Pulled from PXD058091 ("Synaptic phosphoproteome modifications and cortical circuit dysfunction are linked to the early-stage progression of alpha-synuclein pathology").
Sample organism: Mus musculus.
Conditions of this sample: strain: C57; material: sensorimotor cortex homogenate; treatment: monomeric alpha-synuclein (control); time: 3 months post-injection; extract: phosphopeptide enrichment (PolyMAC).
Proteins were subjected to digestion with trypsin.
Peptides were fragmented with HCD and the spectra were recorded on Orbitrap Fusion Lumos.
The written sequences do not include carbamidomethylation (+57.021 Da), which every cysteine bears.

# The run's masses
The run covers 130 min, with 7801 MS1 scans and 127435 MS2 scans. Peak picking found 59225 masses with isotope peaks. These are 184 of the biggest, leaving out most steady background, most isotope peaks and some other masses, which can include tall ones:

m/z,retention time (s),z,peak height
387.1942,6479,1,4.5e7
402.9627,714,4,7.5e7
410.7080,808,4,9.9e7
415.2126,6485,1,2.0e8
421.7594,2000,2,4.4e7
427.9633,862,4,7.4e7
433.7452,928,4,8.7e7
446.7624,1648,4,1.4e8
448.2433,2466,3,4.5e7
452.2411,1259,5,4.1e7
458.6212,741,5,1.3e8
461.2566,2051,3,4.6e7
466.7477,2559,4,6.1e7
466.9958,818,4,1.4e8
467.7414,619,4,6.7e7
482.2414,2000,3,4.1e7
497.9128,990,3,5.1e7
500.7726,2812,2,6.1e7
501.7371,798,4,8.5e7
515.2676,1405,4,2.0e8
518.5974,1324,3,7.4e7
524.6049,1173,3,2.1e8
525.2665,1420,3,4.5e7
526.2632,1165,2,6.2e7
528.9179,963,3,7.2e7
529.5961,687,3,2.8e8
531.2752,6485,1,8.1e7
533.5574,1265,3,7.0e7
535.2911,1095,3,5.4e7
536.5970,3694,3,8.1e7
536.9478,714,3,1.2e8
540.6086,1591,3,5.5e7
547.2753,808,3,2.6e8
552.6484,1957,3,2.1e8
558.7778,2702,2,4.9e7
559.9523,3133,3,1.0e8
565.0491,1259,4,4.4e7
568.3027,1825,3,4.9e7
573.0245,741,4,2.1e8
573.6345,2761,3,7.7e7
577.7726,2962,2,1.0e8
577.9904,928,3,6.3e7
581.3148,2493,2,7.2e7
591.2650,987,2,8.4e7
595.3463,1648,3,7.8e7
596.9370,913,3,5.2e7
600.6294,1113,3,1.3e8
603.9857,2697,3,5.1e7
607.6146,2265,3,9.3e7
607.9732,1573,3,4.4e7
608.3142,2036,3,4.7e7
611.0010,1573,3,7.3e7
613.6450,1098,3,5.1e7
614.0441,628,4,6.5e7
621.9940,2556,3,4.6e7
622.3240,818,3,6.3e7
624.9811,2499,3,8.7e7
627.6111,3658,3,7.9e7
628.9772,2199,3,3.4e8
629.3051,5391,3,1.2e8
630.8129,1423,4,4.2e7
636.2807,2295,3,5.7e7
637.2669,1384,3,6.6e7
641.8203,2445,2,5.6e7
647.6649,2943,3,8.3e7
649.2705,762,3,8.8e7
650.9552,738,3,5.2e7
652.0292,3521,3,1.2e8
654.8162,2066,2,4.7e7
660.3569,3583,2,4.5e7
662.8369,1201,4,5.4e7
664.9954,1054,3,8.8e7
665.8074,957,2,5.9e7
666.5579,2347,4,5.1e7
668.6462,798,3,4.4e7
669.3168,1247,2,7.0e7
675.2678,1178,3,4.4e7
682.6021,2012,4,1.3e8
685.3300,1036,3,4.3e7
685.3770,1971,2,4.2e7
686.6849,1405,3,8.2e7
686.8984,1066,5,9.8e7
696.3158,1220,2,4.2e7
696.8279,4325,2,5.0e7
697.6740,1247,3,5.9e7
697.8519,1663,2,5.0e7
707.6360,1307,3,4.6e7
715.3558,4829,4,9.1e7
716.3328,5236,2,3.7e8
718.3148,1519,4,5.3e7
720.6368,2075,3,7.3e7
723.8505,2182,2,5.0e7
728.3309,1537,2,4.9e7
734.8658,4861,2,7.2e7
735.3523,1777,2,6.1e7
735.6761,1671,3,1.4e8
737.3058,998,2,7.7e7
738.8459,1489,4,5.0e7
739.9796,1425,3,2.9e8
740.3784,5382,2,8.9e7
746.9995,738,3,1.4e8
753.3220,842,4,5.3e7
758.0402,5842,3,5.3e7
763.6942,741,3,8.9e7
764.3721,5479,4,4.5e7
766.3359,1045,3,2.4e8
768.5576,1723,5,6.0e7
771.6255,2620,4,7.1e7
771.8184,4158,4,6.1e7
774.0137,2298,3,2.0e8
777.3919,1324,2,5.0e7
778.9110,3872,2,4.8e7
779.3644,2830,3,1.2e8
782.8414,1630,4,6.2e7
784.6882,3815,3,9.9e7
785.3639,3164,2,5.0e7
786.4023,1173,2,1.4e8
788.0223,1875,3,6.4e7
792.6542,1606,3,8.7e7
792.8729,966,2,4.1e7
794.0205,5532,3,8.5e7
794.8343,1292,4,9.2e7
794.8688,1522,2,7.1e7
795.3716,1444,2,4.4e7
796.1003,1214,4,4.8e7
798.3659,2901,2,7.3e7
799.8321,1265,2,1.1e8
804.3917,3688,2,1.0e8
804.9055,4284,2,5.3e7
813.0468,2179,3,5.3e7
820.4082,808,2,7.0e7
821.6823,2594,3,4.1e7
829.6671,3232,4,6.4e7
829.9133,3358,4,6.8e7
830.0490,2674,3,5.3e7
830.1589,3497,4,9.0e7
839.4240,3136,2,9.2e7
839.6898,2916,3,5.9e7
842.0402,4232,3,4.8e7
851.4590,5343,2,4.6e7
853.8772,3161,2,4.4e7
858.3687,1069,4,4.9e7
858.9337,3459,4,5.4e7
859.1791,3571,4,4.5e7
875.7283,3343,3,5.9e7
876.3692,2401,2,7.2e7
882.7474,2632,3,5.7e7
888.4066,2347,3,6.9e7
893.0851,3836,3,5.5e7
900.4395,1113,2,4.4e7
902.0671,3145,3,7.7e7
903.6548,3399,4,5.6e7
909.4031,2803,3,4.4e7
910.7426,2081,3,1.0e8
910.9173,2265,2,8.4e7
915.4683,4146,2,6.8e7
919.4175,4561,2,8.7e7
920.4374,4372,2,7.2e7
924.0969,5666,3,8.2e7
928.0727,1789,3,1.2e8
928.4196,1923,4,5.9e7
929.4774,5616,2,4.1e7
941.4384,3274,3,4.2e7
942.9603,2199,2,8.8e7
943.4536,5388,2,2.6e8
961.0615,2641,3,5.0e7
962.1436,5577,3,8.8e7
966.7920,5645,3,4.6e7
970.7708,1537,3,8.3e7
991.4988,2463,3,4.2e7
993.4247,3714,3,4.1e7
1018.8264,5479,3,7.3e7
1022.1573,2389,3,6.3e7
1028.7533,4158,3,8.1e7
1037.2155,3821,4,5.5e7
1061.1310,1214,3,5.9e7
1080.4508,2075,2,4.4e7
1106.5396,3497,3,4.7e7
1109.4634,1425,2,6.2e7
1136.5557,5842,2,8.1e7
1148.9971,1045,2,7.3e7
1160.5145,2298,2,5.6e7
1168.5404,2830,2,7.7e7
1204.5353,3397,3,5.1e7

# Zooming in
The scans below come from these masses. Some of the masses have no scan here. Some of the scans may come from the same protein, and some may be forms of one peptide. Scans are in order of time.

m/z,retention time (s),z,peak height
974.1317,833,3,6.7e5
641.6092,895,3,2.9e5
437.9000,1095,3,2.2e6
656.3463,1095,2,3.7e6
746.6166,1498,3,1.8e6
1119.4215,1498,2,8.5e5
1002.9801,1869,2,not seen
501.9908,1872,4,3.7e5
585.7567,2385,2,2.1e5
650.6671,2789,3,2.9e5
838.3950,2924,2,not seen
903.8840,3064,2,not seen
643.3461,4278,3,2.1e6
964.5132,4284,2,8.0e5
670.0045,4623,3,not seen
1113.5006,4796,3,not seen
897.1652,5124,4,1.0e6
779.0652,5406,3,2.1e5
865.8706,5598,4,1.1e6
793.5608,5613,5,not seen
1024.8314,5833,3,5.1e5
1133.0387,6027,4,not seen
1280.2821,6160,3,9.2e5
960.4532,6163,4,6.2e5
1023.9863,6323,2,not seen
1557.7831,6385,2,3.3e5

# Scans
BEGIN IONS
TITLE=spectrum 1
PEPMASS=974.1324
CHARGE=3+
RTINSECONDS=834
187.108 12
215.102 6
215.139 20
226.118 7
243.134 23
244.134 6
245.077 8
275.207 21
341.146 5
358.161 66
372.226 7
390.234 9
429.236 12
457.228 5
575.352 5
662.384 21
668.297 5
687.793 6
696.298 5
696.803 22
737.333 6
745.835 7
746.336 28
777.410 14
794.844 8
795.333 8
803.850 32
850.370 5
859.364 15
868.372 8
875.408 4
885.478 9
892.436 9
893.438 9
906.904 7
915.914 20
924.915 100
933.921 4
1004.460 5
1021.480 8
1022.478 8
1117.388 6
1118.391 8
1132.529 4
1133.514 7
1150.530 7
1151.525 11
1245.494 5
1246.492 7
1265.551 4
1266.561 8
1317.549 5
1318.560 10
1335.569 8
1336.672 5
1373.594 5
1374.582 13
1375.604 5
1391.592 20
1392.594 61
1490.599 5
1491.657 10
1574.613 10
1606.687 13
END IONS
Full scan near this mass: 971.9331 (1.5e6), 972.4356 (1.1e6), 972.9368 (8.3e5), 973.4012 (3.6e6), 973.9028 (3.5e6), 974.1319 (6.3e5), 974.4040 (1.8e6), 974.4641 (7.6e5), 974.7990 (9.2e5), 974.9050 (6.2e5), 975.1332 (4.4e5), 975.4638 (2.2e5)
Assigned peaks: none made
ID: unknown

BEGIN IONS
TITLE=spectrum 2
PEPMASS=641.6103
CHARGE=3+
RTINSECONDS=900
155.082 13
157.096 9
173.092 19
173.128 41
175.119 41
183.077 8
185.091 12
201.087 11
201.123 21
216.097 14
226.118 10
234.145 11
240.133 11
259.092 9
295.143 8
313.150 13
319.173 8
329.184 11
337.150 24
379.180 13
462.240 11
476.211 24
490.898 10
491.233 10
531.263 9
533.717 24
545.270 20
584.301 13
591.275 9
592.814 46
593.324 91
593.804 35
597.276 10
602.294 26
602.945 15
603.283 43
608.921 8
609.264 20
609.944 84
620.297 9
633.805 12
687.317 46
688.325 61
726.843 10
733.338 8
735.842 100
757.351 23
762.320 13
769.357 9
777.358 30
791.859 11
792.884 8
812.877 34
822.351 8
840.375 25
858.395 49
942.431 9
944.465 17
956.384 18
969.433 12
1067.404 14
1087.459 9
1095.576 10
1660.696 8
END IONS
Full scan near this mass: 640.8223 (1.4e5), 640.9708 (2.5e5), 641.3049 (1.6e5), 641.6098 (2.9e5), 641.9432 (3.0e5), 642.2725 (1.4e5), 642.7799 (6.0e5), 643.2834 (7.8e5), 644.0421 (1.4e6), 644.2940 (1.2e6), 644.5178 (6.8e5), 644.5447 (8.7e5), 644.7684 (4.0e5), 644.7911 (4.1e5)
Assigned peaks:
mz,ion
175.119,y1
319.173,y3
545.270,y5
602.294,y6
762.320,y7
687.317,y12^2
735.842,y13^2
201.087,b2
216.097,y4-NH3^2
726.843,y13-H2O^2
777.358,y14-H3PO4^2
812.877,y15-H3PO4^2
183.077,b2-H2O
173.092,a2
ID: EAAT[Phospho]PPREQTCGPEGSR [0.99]

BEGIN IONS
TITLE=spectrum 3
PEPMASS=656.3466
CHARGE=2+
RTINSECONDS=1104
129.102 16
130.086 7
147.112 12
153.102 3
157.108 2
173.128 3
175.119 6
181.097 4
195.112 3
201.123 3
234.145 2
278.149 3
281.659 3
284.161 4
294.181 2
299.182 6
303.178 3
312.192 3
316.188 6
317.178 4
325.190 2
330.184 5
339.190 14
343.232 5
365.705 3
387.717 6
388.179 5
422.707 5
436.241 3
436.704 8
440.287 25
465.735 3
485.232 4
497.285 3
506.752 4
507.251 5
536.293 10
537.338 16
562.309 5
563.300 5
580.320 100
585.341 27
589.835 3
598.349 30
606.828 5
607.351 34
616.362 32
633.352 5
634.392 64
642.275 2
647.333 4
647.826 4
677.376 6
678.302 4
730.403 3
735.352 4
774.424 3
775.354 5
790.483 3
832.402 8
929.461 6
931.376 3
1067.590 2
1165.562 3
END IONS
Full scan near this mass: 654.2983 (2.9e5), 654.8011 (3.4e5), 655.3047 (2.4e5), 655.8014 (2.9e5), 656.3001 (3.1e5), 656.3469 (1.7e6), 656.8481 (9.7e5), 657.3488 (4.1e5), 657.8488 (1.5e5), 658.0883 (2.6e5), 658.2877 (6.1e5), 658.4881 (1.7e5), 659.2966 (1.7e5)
Assigned peaks:
mz,ion
147.112,y1
343.232,y3
440.287,y4
537.338,y5
634.392,y6
507.251,y9^2
299.182,b3
497.285,b5
678.302,b6
775.354,b7
388.179,b7^2
436.704,b8^2
485.232,b9^2
1165.562,b11
129.102,y1-H2O
130.086,y1-NH3
580.320,b6-H3PO4
677.376,b7-H3PO4
339.190,b7-H3PO4^2
774.424,b8-H3PO4
387.717,b8-H3PO4^2
436.241,b9-H3PO4^2
1067.590,b11-H3PO4
607.351,p-H3PO4^2
647.333,p-H2O^2
647.826,p-NH3^2
195.112,int PP
294.181,int PPV
ID: RAAPTT[Phospho]PPPPVK [0.95]

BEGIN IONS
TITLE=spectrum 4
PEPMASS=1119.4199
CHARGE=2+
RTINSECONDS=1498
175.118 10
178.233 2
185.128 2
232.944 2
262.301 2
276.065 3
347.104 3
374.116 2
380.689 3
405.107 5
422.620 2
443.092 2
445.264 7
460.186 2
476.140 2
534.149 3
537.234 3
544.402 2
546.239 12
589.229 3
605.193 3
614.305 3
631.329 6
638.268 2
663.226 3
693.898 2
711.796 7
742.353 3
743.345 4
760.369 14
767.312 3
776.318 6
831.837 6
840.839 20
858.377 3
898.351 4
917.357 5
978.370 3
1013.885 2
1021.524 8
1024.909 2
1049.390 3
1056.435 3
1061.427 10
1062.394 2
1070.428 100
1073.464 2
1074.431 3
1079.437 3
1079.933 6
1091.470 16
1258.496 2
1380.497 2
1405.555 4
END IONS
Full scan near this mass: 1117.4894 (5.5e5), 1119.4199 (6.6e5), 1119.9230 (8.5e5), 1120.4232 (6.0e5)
Assigned peaks:
mz,ion
175.118,y1
445.264,y4
631.329,y6
760.369,y7
1091.470,y10
546.239,y10^2
185.128,b2
460.186,b4
589.229,b5
614.305,y6-NH3
742.353,y7-H2O
743.345,y7-NH3
858.377,y8-NH3
1073.464,y10-H2O
1074.431,y10-NH3
537.234,y10-H2O^2
638.268,y12-H3PO4^2
711.796,y13-H3PO4^2
776.318,y14-H3PO4^2
840.839,y15-H3PO4^2
898.351,y16-H3PO4^2
978.370,y17-H3PO4^2
1013.885,y18-H3PO4^2
1049.390,b9-H3PO4
1380.497,b12-H3PO4
1070.428,p-H3PO4^2
276.065,int CD
347.104,int ACD
374.116,int DEE
405.107,int CDE
534.149,int CDEE
ID: IACDEEFS[Phospho]DSEDEGEGGRR [0.98]

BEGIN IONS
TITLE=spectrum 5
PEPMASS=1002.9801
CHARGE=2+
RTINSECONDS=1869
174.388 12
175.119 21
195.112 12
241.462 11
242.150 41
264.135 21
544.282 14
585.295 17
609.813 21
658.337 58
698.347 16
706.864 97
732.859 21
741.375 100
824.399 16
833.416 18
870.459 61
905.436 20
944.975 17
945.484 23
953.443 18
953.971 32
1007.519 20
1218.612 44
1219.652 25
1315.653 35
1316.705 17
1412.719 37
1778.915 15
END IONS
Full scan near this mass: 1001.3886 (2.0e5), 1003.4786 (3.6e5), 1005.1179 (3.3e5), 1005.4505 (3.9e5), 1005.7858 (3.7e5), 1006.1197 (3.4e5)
Assigned peaks:
mz,ion
175.119,y1
870.459,y7
1007.519,y8
1218.612,y10
609.813,y10^2
658.337,y11^2
1412.719,y12
706.864,y12^2
242.150,b2
698.347,y12-NH3^2
741.375,y13-H3PO4^2
833.416,y15-H3PO4^2
195.112,int PP
ID: IQPSS[Phospho]PPPNHPSNHLFR [0.95]

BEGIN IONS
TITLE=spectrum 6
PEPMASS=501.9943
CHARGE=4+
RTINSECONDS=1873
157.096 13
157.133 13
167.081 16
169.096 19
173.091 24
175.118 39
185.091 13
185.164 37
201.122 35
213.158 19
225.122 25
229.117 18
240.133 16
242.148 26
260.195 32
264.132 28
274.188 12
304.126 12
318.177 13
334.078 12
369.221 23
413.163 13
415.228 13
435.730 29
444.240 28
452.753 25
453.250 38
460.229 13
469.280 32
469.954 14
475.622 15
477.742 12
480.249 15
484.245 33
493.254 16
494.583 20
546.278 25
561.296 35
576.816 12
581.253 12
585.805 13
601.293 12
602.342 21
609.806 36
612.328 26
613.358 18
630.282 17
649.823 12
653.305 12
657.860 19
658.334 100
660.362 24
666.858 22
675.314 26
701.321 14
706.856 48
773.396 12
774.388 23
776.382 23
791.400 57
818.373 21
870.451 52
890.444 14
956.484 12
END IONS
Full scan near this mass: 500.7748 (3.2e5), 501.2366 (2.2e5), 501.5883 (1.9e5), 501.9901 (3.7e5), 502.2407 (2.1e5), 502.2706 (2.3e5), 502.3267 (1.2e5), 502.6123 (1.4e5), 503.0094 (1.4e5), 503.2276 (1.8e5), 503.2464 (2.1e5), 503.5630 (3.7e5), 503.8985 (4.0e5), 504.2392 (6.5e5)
Same neutral mass as scan 5, in a different charge state and at about the same time. Recurring here: that scan's b2, y1, y7, y10^2, y11^2 and y12^2.
Assigned peaks:
mz,ion
175.118,y1
773.396,y6
870.451,y7
435.730,y7^2
609.806,y10^2
658.334,y11^2
706.856,y12^2
242.148,b2
601.293,y10-NH3^2
649.823,y11-NH3^2
225.122,b2-NH3
ID: IQPSS[Phospho]PPPNHPSNHLFR [0.75]; alternatively IQPS[Phospho]SPPPNHPSNHLFR [0.15]

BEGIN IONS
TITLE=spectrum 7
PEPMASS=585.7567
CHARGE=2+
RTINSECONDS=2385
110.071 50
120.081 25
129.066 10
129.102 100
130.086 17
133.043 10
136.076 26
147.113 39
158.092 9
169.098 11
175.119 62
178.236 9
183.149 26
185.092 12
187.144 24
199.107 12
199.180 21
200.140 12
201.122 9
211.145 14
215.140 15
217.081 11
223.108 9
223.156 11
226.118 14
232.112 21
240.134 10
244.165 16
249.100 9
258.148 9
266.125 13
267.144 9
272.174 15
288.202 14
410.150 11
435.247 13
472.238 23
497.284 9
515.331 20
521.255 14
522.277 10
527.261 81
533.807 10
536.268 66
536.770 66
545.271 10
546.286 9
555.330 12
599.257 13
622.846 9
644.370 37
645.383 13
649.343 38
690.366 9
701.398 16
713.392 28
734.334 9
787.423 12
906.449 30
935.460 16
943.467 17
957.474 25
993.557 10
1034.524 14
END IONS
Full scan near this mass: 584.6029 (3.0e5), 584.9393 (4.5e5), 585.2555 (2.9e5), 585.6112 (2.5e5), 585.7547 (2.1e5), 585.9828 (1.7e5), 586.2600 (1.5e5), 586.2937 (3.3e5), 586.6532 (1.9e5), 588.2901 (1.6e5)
Assigned peaks: none made
ID: none found

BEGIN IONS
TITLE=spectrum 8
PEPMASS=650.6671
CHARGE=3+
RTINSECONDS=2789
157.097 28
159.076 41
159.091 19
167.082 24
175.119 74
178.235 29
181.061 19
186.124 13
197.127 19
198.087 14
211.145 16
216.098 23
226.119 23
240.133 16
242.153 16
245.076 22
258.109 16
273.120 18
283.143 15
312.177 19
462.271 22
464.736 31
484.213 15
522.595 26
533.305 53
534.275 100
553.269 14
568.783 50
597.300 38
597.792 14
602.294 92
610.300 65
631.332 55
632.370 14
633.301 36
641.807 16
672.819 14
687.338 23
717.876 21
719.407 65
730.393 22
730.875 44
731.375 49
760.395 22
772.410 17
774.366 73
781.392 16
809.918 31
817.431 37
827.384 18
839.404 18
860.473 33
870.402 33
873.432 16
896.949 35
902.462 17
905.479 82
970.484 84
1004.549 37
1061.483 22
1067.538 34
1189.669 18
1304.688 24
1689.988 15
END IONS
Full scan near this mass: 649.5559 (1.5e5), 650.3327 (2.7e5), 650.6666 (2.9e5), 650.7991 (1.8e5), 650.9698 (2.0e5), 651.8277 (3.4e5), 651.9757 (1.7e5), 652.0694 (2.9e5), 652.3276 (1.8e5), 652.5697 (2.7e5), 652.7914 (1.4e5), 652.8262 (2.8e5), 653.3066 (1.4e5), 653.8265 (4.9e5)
Assigned peaks:
mz,ion
175.119,y1
462.271,y4
533.305,y5
632.370,y6
719.407,y7
905.479,y8
1004.549,y9
1189.669,y11
1304.688,y12
781.392,y14^2
809.918,y15^2
896.949,y17^2
157.097,b2
772.410,y14-H2O^2
226.119,b3-H2O
273.120,int SGQ
159.091,imm. W
ID: GVSSGQEN[Deamidated]GKVWSVASTVR with an M+1 precursor [0.90]

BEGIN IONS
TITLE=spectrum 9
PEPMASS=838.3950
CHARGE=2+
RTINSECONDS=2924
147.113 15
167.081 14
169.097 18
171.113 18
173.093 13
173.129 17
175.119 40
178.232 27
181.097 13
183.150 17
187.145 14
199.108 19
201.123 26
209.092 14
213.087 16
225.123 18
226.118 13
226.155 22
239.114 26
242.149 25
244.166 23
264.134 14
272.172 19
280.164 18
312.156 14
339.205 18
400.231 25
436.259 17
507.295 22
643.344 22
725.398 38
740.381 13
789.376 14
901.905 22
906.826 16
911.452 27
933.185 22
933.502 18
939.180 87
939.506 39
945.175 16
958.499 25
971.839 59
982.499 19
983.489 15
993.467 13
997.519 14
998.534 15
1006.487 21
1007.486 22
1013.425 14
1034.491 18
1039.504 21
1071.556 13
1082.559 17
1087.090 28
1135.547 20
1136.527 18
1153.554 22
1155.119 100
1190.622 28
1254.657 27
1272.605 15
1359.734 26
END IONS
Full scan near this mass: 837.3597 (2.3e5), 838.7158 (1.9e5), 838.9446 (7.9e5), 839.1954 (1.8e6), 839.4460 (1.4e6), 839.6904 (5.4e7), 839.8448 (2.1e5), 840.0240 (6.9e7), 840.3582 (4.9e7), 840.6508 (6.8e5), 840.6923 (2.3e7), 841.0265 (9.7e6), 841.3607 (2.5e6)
Assigned peaks:
mz,ion
175.119,y1
272.172,y2
400.231,y4
725.398,y7
911.452,y9
982.499,y10
1039.504,y11
1153.554,y12
1135.547,y12-H2O
1136.527,y12-NH3
312.156,b3-H3PO4
ID: S[Phospho]LELNGAGEPVEGAPR [0.90]

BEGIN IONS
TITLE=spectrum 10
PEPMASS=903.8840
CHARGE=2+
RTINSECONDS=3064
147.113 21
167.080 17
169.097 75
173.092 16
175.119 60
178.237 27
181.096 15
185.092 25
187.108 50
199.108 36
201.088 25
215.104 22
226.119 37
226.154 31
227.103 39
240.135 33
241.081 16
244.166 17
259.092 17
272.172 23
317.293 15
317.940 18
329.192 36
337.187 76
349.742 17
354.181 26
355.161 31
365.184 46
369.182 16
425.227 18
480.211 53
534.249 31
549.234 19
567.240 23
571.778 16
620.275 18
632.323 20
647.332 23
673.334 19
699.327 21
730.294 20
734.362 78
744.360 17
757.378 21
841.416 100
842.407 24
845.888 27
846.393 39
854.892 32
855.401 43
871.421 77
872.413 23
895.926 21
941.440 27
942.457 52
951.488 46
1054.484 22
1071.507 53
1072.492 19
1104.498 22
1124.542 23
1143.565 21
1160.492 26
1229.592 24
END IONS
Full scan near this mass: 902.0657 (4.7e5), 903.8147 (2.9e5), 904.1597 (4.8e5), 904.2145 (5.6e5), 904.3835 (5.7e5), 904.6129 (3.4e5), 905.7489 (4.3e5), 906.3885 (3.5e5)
Assigned peaks:
mz,ion
175.119,y1
534.249,y4
647.332,y5
734.362,y6
871.421,y7
942.457,y8
1071.507,y9
571.778,y10^2
1229.592,y11
1054.484,y9-NH3
1124.542,y10-H2O
699.327,y13-H2O^2
365.184,b4-H3PO4
480.211,b5-H3PO4
567.240,b6-H3PO4
854.892,p-H3PO4^2
855.401,p-H3PO4^2 isotope
ID: [Gln->pyro-Glu]-QLS[Phospho]ADSAEAHSLNMNR [0.85]; alternatively [Gln->pyro-Glu]-QLSADS[Phospho]AEAHSLNMNR [0.10]

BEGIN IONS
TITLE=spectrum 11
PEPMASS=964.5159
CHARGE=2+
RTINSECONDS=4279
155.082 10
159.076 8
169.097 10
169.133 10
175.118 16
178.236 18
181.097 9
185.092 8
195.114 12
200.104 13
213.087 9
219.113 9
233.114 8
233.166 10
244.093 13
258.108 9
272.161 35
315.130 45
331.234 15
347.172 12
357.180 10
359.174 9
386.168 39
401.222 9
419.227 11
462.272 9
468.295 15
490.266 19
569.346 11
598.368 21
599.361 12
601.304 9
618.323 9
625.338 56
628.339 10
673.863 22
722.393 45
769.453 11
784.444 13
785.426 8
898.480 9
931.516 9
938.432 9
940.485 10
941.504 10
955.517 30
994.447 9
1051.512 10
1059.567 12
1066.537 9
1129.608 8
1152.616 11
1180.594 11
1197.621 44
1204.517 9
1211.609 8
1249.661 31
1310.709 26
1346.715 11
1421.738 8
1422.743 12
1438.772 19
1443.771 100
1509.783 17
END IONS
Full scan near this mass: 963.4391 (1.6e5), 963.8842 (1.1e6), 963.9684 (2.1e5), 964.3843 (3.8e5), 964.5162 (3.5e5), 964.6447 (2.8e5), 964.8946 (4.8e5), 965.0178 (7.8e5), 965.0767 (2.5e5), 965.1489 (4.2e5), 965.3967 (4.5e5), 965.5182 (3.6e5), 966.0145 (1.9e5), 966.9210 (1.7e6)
Assigned peaks:
mz,ion
331.234,y3
468.295,y4
569.346,y5
769.453,y7
955.517,y9
1197.621,y11
1310.709,y12
1438.772,y13
1509.783,y14
159.076,b2
272.161,b3
419.227,b4
490.266,b5
618.323,b6
1066.537,y10-NH3
1180.594,y11-NH3
1421.738,y13-NH3
401.222,b4-H2O
601.304,b6-NH3
462.272,a5
315.130,int QGE
347.172,int FAQ
1422.743,y13-NH3 isotope
ID: SALFAQINQGESITHALK [0.99]

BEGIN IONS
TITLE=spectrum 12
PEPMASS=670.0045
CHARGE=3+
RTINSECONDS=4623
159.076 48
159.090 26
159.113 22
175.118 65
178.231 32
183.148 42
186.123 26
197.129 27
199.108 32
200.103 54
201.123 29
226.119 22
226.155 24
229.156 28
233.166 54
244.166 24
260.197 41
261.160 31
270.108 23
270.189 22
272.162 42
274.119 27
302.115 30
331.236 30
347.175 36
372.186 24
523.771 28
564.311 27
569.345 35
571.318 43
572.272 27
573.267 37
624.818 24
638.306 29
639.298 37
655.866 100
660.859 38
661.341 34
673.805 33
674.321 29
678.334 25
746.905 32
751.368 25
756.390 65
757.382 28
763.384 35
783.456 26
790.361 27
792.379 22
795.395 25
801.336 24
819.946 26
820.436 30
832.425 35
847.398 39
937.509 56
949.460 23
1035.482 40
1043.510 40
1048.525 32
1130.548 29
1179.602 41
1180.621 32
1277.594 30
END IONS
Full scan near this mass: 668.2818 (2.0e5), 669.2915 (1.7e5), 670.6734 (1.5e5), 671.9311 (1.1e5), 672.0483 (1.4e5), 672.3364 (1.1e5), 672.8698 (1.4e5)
Against scan 11, the neutral mass is about 79.97 Da heavier. The peaks in common include that scan's b2, b3, y3 and y5. Moved by the same mass: scan 11's y9 to 1035.482, y11 to 1277.594.
Assigned peaks:
mz,ion
260.197,y2
331.236,y3
569.345,y5
1035.482,y9
1277.594,y11
639.298,y11^2
795.395,y14^2
159.076,b2
272.162,b3
937.509,y9-H3PO4
573.267,y10-H2O^2
1179.602,y11-H3PO4
751.368,y13-NH3^2
819.946,y15-H3PO4^2
244.166,a3
347.175,int FAQ
ID: SALFAQINQGES[Phospho]ITHALK [0.90]

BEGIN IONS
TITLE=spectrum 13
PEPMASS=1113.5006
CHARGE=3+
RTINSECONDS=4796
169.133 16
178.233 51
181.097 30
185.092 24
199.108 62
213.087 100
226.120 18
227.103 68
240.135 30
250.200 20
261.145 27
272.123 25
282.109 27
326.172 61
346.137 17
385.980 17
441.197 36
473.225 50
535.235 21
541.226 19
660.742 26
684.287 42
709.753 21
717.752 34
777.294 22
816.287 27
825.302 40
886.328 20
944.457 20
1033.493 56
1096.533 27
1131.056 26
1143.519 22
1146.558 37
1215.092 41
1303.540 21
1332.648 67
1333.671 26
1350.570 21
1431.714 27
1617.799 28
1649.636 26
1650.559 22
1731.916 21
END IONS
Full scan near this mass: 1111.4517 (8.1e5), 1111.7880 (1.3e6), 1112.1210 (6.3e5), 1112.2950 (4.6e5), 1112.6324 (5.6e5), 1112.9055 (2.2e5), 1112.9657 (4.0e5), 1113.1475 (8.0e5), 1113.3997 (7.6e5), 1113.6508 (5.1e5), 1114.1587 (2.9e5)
Assigned peaks:
mz,ion
1033.493,y9
1146.558,y10
1332.648,y11
1431.714,y12
1617.799,y13
227.103,b2
199.108,a2
535.235,int PHNW
ID: EPPDSATDPAS[Phospho]PQPHNWVWLGTNQEELSR [0.40]; alternatively EPPDS[Phospho]ATDPASPQPHNWVWLGTNQEELSR [0.10]; alternatively EPPDSAT[Phospho]DPASPQPHNWVWLGTNQEELSR [0.05]

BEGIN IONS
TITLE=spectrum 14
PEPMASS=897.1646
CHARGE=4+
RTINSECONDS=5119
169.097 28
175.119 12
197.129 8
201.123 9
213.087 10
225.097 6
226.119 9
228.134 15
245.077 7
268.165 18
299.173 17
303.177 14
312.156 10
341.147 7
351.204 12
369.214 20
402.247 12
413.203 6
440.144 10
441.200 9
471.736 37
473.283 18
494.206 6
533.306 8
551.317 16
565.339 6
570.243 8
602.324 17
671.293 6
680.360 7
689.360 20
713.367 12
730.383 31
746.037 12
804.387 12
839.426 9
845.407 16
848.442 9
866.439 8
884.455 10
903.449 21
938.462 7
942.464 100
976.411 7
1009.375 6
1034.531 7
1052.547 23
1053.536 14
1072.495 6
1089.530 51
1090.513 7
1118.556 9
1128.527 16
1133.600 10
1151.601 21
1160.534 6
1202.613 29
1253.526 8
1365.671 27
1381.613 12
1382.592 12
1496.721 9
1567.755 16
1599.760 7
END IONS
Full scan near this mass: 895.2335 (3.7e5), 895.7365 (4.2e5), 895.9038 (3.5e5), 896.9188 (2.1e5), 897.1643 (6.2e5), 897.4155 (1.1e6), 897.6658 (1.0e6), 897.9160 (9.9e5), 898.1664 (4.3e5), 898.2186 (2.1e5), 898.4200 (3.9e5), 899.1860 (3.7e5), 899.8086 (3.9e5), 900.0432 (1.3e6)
Assigned peaks:
mz,ion
175.119,y1
303.177,y2
402.247,y3
473.283,y4
602.324,y5
730.383,y6
845.407,y7
942.464,y8
471.736,y8^2
1128.527,y10
551.317,b6
884.455,b9
1052.547,b11
1151.601,b12
713.367,y6-NH3
533.306,b6-H2O
866.439,b9-H2O
1034.531,b11-H2O
1133.600,b12-H2O
169.097,int PA
197.129,int VP
201.123,int VT
213.087,int PD
228.134,int VQ
245.077,int DE
268.165,int PAV
299.173,int AVQ
312.156,int PVD
341.147,int PDQ
369.214,int TPAV
441.200,int PVDE
570.243,int PVDEE
ID: GPSPLVTMTPAVPAVT[Phospho]PVDEESSDGEPDQEAVQR [0.65]; alternatively GPSPLVTMTPAVPAVTPVDEES[Phospho]SDGEPDQEAVQR [0.15]; alternatively GPSPLVTMTPAVPAVTPVDEESS[Phospho]DGEPDQEAVQR [0.10]

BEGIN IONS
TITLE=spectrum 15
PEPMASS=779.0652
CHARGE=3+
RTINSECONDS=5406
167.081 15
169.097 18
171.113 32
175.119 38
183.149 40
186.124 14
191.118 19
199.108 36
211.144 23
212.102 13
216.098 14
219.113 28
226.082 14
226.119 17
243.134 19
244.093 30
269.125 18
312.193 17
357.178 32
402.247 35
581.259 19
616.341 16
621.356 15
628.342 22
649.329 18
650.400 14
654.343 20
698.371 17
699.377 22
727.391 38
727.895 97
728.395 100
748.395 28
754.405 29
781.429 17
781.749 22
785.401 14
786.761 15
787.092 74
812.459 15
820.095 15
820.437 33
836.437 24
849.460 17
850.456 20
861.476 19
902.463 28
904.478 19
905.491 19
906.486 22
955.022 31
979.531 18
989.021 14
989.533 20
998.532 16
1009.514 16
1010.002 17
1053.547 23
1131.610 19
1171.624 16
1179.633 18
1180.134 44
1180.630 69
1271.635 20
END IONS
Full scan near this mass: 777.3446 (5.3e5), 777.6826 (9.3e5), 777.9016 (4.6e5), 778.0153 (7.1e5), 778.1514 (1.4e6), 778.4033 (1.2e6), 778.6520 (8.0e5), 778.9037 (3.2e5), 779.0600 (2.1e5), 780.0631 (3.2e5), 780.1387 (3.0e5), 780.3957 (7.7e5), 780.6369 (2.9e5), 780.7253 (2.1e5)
Assigned peaks:
mz,ion
175.119,y1
649.329,y6
748.395,y7
861.476,y8
998.532,y9
1271.635,y12
836.437,y16^2
219.113,b2
191.118,a2
ID: FAVSQMSSLLDSAHLVASSTQR [0.90]

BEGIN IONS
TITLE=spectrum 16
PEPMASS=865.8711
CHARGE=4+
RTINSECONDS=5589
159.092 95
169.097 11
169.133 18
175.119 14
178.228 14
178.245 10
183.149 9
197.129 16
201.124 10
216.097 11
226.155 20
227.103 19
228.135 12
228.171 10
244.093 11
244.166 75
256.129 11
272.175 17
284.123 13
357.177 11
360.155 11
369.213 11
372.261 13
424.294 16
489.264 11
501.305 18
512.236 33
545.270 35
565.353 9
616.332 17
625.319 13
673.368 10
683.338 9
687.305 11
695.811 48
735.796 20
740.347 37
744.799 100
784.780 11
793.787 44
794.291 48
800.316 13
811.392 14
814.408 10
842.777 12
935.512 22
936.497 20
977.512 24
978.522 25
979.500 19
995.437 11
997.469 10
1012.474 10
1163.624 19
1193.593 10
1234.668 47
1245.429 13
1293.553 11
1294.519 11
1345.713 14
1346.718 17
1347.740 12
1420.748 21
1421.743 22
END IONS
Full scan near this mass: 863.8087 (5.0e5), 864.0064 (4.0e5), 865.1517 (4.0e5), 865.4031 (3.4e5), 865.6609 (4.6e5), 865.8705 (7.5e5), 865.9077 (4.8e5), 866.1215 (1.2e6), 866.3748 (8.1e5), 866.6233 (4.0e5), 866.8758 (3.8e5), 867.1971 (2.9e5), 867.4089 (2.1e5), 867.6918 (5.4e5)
Assigned peaks:
mz,ion
244.166,y2
372.261,y3
501.305,y4
616.332,y5
842.777,y13^2
228.171,b2
424.294,b4
935.512,b9
1163.624,b11
1234.668,b12
1420.748,b13
226.155,y2-H2O
793.787,y13-H3PO4^2
977.512,b18-NH3^2
284.123,int PEG
357.177,int INE
512.236,int PEGLD
625.319,int PEGLDL
159.092,imm. W
794.291,y13-H3PO4^2 isotope
1421.743,b13 isotope
ID: KVPVPEGLDLDAWINEPPS[Phospho]DS[Phospho]ES[Phospho]EDEKPK [0.80]

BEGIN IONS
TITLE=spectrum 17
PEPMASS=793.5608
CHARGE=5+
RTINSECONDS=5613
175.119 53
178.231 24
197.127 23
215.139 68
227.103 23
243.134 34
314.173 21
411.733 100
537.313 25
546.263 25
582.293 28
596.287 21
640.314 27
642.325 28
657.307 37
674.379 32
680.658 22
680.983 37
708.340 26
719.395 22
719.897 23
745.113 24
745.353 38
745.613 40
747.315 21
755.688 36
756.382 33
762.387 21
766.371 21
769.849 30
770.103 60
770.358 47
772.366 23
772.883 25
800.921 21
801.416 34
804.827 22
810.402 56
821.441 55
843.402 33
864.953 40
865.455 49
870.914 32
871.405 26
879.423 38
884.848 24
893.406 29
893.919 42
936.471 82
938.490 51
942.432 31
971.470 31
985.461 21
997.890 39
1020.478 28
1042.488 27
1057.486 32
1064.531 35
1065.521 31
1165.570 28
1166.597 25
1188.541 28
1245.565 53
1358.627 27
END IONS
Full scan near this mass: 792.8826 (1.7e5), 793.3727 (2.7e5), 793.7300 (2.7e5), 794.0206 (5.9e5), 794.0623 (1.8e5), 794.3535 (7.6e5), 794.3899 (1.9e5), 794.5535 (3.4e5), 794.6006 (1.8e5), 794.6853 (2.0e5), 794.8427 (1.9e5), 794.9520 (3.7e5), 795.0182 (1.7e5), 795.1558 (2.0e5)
Assigned peaks: none made
ID: unassigned

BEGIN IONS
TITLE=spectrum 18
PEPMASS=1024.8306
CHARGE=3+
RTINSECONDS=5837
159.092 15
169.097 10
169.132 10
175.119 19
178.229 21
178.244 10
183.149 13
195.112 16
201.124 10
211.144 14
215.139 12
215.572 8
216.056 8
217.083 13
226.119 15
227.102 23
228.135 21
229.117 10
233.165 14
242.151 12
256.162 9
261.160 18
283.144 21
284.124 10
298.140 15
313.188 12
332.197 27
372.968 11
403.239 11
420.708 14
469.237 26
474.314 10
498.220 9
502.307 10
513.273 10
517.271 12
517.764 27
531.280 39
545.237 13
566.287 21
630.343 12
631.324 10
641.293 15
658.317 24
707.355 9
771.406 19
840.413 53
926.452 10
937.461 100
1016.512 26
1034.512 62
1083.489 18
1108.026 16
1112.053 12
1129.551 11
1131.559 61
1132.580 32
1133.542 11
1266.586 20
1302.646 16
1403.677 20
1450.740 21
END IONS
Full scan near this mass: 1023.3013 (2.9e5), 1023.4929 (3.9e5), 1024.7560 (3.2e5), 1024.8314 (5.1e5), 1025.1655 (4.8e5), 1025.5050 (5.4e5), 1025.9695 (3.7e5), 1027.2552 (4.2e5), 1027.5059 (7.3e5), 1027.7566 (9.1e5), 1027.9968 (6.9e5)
Assigned peaks:
mz,ion
531.280,y5
840.413,y8
420.708,y8^2
937.461,y9
469.237,y9^2
1034.512,y10
517.764,y10^2
1131.559,y11
566.287,y11^2
261.160,b2
332.197,b3
403.239,b4
502.307,b5
513.273,y5-H2O
1016.512,y10-H2O
233.165,a2
183.149,int LP-CO
195.112,int PP
211.144,int LP
217.083,int DT
227.102,int PE
228.135,int VQ
242.151,int QL
284.124,int PEG
545.237,int PEGFN
658.317,int PEGFNL
ID: FLAAVQLPEGFNLLCS[Phospho]TPPPPPDTGPEK [0.55]; alternatively FLAAVQLPEGFNLLCST[Phospho]PPPPPDTGPEK [0.35]

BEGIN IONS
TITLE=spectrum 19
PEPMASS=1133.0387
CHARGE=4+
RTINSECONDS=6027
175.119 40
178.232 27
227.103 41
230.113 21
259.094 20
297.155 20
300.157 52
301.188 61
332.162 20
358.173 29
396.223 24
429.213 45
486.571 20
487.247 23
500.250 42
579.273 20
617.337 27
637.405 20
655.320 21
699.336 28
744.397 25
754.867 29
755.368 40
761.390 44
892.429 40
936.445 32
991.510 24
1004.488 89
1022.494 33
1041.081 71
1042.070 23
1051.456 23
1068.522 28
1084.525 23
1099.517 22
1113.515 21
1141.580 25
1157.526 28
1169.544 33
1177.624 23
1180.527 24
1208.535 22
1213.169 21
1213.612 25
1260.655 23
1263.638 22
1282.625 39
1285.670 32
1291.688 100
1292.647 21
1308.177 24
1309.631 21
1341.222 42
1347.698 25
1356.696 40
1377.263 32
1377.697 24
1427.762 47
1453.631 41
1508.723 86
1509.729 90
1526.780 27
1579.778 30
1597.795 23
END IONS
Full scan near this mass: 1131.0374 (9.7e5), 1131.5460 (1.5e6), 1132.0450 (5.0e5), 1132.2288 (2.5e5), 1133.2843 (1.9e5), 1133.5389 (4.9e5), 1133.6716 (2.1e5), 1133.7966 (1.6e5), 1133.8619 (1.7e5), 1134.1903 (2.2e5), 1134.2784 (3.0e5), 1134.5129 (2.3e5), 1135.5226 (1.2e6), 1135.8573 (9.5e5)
Assigned peaks:
mz,ion
301.188,y3
579.273,y5
1022.494,y9
1169.544,y10
1282.625,y11
1508.723,y13
754.867,y13^2
1579.778,y14
1004.488,y18^2
300.157,b3
1309.631,b23^2
429.213,b4-H2O
1292.647,b12-H3PO4
1180.527,b20-NH3^2
332.162,int PYA
358.173,int PPY
396.223,int PGQL
500.250,int PPYAA
637.405,int PGQLLK
755.368,y13^2 isotope
1509.729,y13 isotope
ID: IADFGFSNLFT[Phospho]PGQLLKTWCGSPPYAAPELFEGKEYDGPK with an M+1 precursor [0.40]; alternatively IADFGFS[Phospho]NLFTPGQLLKTWCGSPPYAAPELFEGKEYDGPK with an M+1 precursor [0.20]; alternatively IADFGFSNLFTPGQLLKTWCGS[Phospho]PPYAAPELFEGKEYDGPK with an M+1 precursor [0.15]; alternatively IADFGFSNLFTPGQLLKT[Phospho]WCGSPPYAAPELFEGKEYDGPK with an M+1 precursor [0.05]

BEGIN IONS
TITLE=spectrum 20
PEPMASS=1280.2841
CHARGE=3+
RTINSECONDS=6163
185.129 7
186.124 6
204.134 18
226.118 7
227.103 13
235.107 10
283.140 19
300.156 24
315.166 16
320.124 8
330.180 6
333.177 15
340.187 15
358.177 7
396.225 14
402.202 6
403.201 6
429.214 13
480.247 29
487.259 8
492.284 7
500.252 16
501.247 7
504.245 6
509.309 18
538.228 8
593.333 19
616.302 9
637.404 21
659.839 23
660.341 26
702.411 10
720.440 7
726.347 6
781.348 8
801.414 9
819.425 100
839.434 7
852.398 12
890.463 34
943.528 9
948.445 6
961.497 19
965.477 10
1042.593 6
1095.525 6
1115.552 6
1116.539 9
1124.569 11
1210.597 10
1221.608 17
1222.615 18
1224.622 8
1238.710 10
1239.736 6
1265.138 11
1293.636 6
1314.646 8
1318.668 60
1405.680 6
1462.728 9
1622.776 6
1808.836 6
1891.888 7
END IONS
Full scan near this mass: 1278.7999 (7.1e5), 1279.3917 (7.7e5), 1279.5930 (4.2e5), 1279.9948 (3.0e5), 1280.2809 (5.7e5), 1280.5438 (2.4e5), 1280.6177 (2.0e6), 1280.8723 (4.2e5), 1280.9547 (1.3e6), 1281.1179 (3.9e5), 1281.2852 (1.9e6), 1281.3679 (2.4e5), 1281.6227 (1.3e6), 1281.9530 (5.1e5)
Assigned peaks:
mz,ion
204.134,y2
333.177,y3
480.247,y4
593.333,y5
819.425,y7
890.463,y8
961.497,y9
1124.569,y10
1221.608,y11
1318.668,y12
659.839,y12^2
1405.680,y13
1462.728,y14
1622.776,y15
1808.836,y16
185.129,b2
300.156,b3
504.245,b5
852.398,b8
965.477,b9
186.124,y2-H2O
315.166,y3-H2O
801.414,y7-H2O
1891.888,y17-H2O
1265.138,y23-NH3^2
429.214,b4-H2O
948.445,b9-NH3
1095.525,b10-NH3
227.103,int PE
235.107,int FS
283.140,int PGQ
320.124,int DFG
340.187,int PEL
358.177,int PPY
396.225,int PGQL
403.201,int PYAA
487.259,int PELF
500.252,int PPYAA
509.309,int PGQLL
616.302,int PELFE
637.404,int PGQLLK
660.341,y12^2 isotope
1222.615,y11 isotope
ID: IADFGFSNLFT[Phospho]PGQLLKTWCGSPPYAAPELFEGK [0.75]; alternatively IADFGFSNLFTPGQLLKT[Phospho]WCGSPPYAAPELFEGK [0.25]

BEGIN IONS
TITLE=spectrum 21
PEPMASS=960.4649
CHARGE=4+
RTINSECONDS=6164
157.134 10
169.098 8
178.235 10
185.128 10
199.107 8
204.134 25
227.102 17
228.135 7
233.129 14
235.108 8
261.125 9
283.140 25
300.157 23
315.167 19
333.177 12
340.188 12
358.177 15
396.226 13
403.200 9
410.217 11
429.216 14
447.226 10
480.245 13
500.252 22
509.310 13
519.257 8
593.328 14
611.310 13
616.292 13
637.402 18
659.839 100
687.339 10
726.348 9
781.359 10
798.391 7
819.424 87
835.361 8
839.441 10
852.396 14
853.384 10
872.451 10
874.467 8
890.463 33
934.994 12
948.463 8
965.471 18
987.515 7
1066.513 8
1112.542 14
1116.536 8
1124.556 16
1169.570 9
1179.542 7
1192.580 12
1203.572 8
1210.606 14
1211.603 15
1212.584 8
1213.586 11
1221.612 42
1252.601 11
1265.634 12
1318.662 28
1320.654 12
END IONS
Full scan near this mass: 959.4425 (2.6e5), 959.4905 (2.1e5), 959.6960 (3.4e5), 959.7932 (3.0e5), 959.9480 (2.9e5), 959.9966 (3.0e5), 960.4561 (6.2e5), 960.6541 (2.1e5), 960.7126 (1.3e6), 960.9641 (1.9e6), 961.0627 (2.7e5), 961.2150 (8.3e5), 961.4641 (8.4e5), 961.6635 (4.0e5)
Assigned peaks:
mz,ion
204.134,y2
333.177,y3
480.245,y4
593.328,y5
819.424,y7
410.217,y7^2
890.463,y8
1124.556,y10
1221.612,y11
611.310,y11^2
1318.662,y12
659.839,y12^2
185.128,b2
300.157,b3
447.226,b4
852.396,b8
965.471,b9
1112.542,b10
1213.586,b11
315.167,y3-H2O
872.451,y8-H2O
429.216,b4-H2O
835.361,b8-NH3
157.134,a2
169.098,int AP
199.107,int TP
227.102,int PE
228.135,int NL
233.129,int PY-CO
235.108,int FS
261.125,int PY
283.140,int PGQ
340.188,int PEL
358.177,int PPY
396.226,int PGQL
403.200,int FTPG
500.252,int PPYAA
509.310,int PGQLL
637.402,int PGQLLK
ID: IADFGFSNLFTPGQLLKTWCGS[Phospho]PPYAAPELFEGK [0.50]; alternatively IADFGFSNLFTPGQLLKT[Phospho]WCGSPPYAAPELFEGK [0.25]; alternatively IADFGFSNLFT[Phospho]PGQLLKTWCGSPPYAAPELFEGK [0.10]

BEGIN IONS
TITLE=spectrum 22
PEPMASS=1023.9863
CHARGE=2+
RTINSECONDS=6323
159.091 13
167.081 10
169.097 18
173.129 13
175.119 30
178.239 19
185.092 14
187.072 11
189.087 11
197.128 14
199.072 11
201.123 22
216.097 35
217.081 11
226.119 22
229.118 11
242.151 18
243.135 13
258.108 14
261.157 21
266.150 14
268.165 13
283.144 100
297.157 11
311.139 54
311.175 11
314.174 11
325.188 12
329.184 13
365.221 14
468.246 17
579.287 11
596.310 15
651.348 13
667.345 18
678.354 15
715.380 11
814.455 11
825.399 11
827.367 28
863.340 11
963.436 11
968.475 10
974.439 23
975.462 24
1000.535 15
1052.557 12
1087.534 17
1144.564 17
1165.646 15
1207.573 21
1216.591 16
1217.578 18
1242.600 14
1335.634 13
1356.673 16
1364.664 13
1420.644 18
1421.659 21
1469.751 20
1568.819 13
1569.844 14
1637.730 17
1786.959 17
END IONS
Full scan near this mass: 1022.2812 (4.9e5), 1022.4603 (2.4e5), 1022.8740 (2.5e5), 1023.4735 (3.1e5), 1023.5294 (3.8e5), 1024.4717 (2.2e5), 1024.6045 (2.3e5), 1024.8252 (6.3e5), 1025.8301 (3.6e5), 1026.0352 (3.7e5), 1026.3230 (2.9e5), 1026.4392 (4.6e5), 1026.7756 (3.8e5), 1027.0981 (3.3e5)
Assigned peaks:
mz,ion
175.119,y1
651.348,y5
1144.564,y9
216.097,b3
329.184,b4
311.175,b4-H2O
ID: SAGLT[Phospho]KHQMQAYEIPHR [0.30]; alternatively S[Phospho]AGLTKHQMQAYEIPHR [0.10]

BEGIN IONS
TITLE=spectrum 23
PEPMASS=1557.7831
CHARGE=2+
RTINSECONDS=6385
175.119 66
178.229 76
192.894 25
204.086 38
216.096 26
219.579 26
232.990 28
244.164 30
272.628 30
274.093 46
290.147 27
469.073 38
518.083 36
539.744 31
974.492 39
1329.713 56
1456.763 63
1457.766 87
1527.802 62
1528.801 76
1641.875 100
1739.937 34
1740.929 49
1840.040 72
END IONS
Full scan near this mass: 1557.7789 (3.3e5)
Assigned peaks:
mz,ion
175.119,y1
290.147,y2
974.492,y8
1329.713,y11
1457.766,y13
1528.801,y14
1641.875,y15
1740.929,y16
1840.040,y17
216.096,b2
ID: SQDDEIGDGTTGVVVLAGALLEEAEQ[Deamidated]LLDR [0.80]

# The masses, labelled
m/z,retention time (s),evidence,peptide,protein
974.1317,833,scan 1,unlabelled,-
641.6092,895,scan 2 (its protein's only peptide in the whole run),EAAT[Phospho]PPREQTCGPEGSR,Usp35 (rests on one peptide)
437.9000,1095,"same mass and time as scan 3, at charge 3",RAAPTT[Phospho]PPPPVK,Nckipsd
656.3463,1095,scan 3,RAAPTT[Phospho]PPPPVK,Nckipsd
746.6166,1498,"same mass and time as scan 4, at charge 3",IACDEEFS[Phospho]DSEDEGEGGRR,Hdac2
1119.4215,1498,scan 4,IACDEEFS[Phospho]DSEDEGEGGRR,Hdac2
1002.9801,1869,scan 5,IQPSS[Phospho]PPPNHPSNHLFR,Sik3
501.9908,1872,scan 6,IQPSS[Phospho]PPPNHPSNHLFR (site uncertain),Sik3
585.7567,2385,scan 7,unlabelled,-
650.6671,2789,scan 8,GVSSGQEN[Deamidated]GKVWSVASTVR with an M+1 precursor,Cadm4
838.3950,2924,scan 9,S[Phospho]LELNGAGEPVEGAPR,Strn4
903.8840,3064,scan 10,[Gln->pyro-Glu]-QLS[Phospho]ADSAEAHSLNMNR (site uncertain),Sik3
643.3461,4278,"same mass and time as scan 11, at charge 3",SALFAQINQGESITHALK,Cap1
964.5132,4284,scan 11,SALFAQINQGESITHALK,Cap1
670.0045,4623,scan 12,SALFAQINQGES[Phospho]ITHALK,Cap1
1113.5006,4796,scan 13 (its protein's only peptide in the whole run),EPPDSATDPAS[Phospho]PQPHNWVWLGTNQEELSR (only a guess),"Tmem132a, if the peptide is right (rests on one peptide)"
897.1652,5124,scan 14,GPSPLVTMTPAVPAVT[Phospho]PVDEESSDGEPDQEAVQR (site uncertain),Sik3
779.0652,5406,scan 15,FAVSQMSSLLDSAHLVASSTQR,Ap3d1
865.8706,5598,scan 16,KVPVPEGLDLDAWINEPPS[Phospho]DS[Phospho]ES[Phospho]EDEKPK (uncertain),"Ap3d1, if the peptide is right"
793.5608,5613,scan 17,unlabelled,-
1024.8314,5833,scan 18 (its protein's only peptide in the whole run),FLAAVQLPEGFNLLCS[Phospho]TPPPPPDTGPEK (site uncertain),Arhgef17 (rests on one peptide)
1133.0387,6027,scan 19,IADFGFSNLFT[Phospho]PGQLLKTWCGSPPYAAPELFEGKEYDGPK with an M+1 precursor (site uncertain),Sik3
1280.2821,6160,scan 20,IADFGFSNLFT[Phospho]PGQLLKTWCGSPPYAAPELFEGK (site uncertain),Sik3
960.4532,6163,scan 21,IADFGFSNLFTPGQLLKTWCGS[Phospho]PPYAAPELFEGK (site uncertain),Sik3
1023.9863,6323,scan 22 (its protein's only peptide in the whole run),SAGLT[Phospho]KHQMQAYEIPHR (only a guess),"Macc1, if the peptide is right (rests on one peptide)"
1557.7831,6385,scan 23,SQDDEIGDGTTGVVVLAGALLEEAEQ[Deamidated]LLDR (uncertain),"Cct5, if the peptide is right"

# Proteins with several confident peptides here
- Scans 5, 6, 10, 14, 19, 20 and 21: 5 peptides of Serine/threonine-protein kinase SIK3 (Sik3, Q6P4S6). These scans cover residues 204-243, 570-603, 775-791 and 912-927 of its 1369 residues.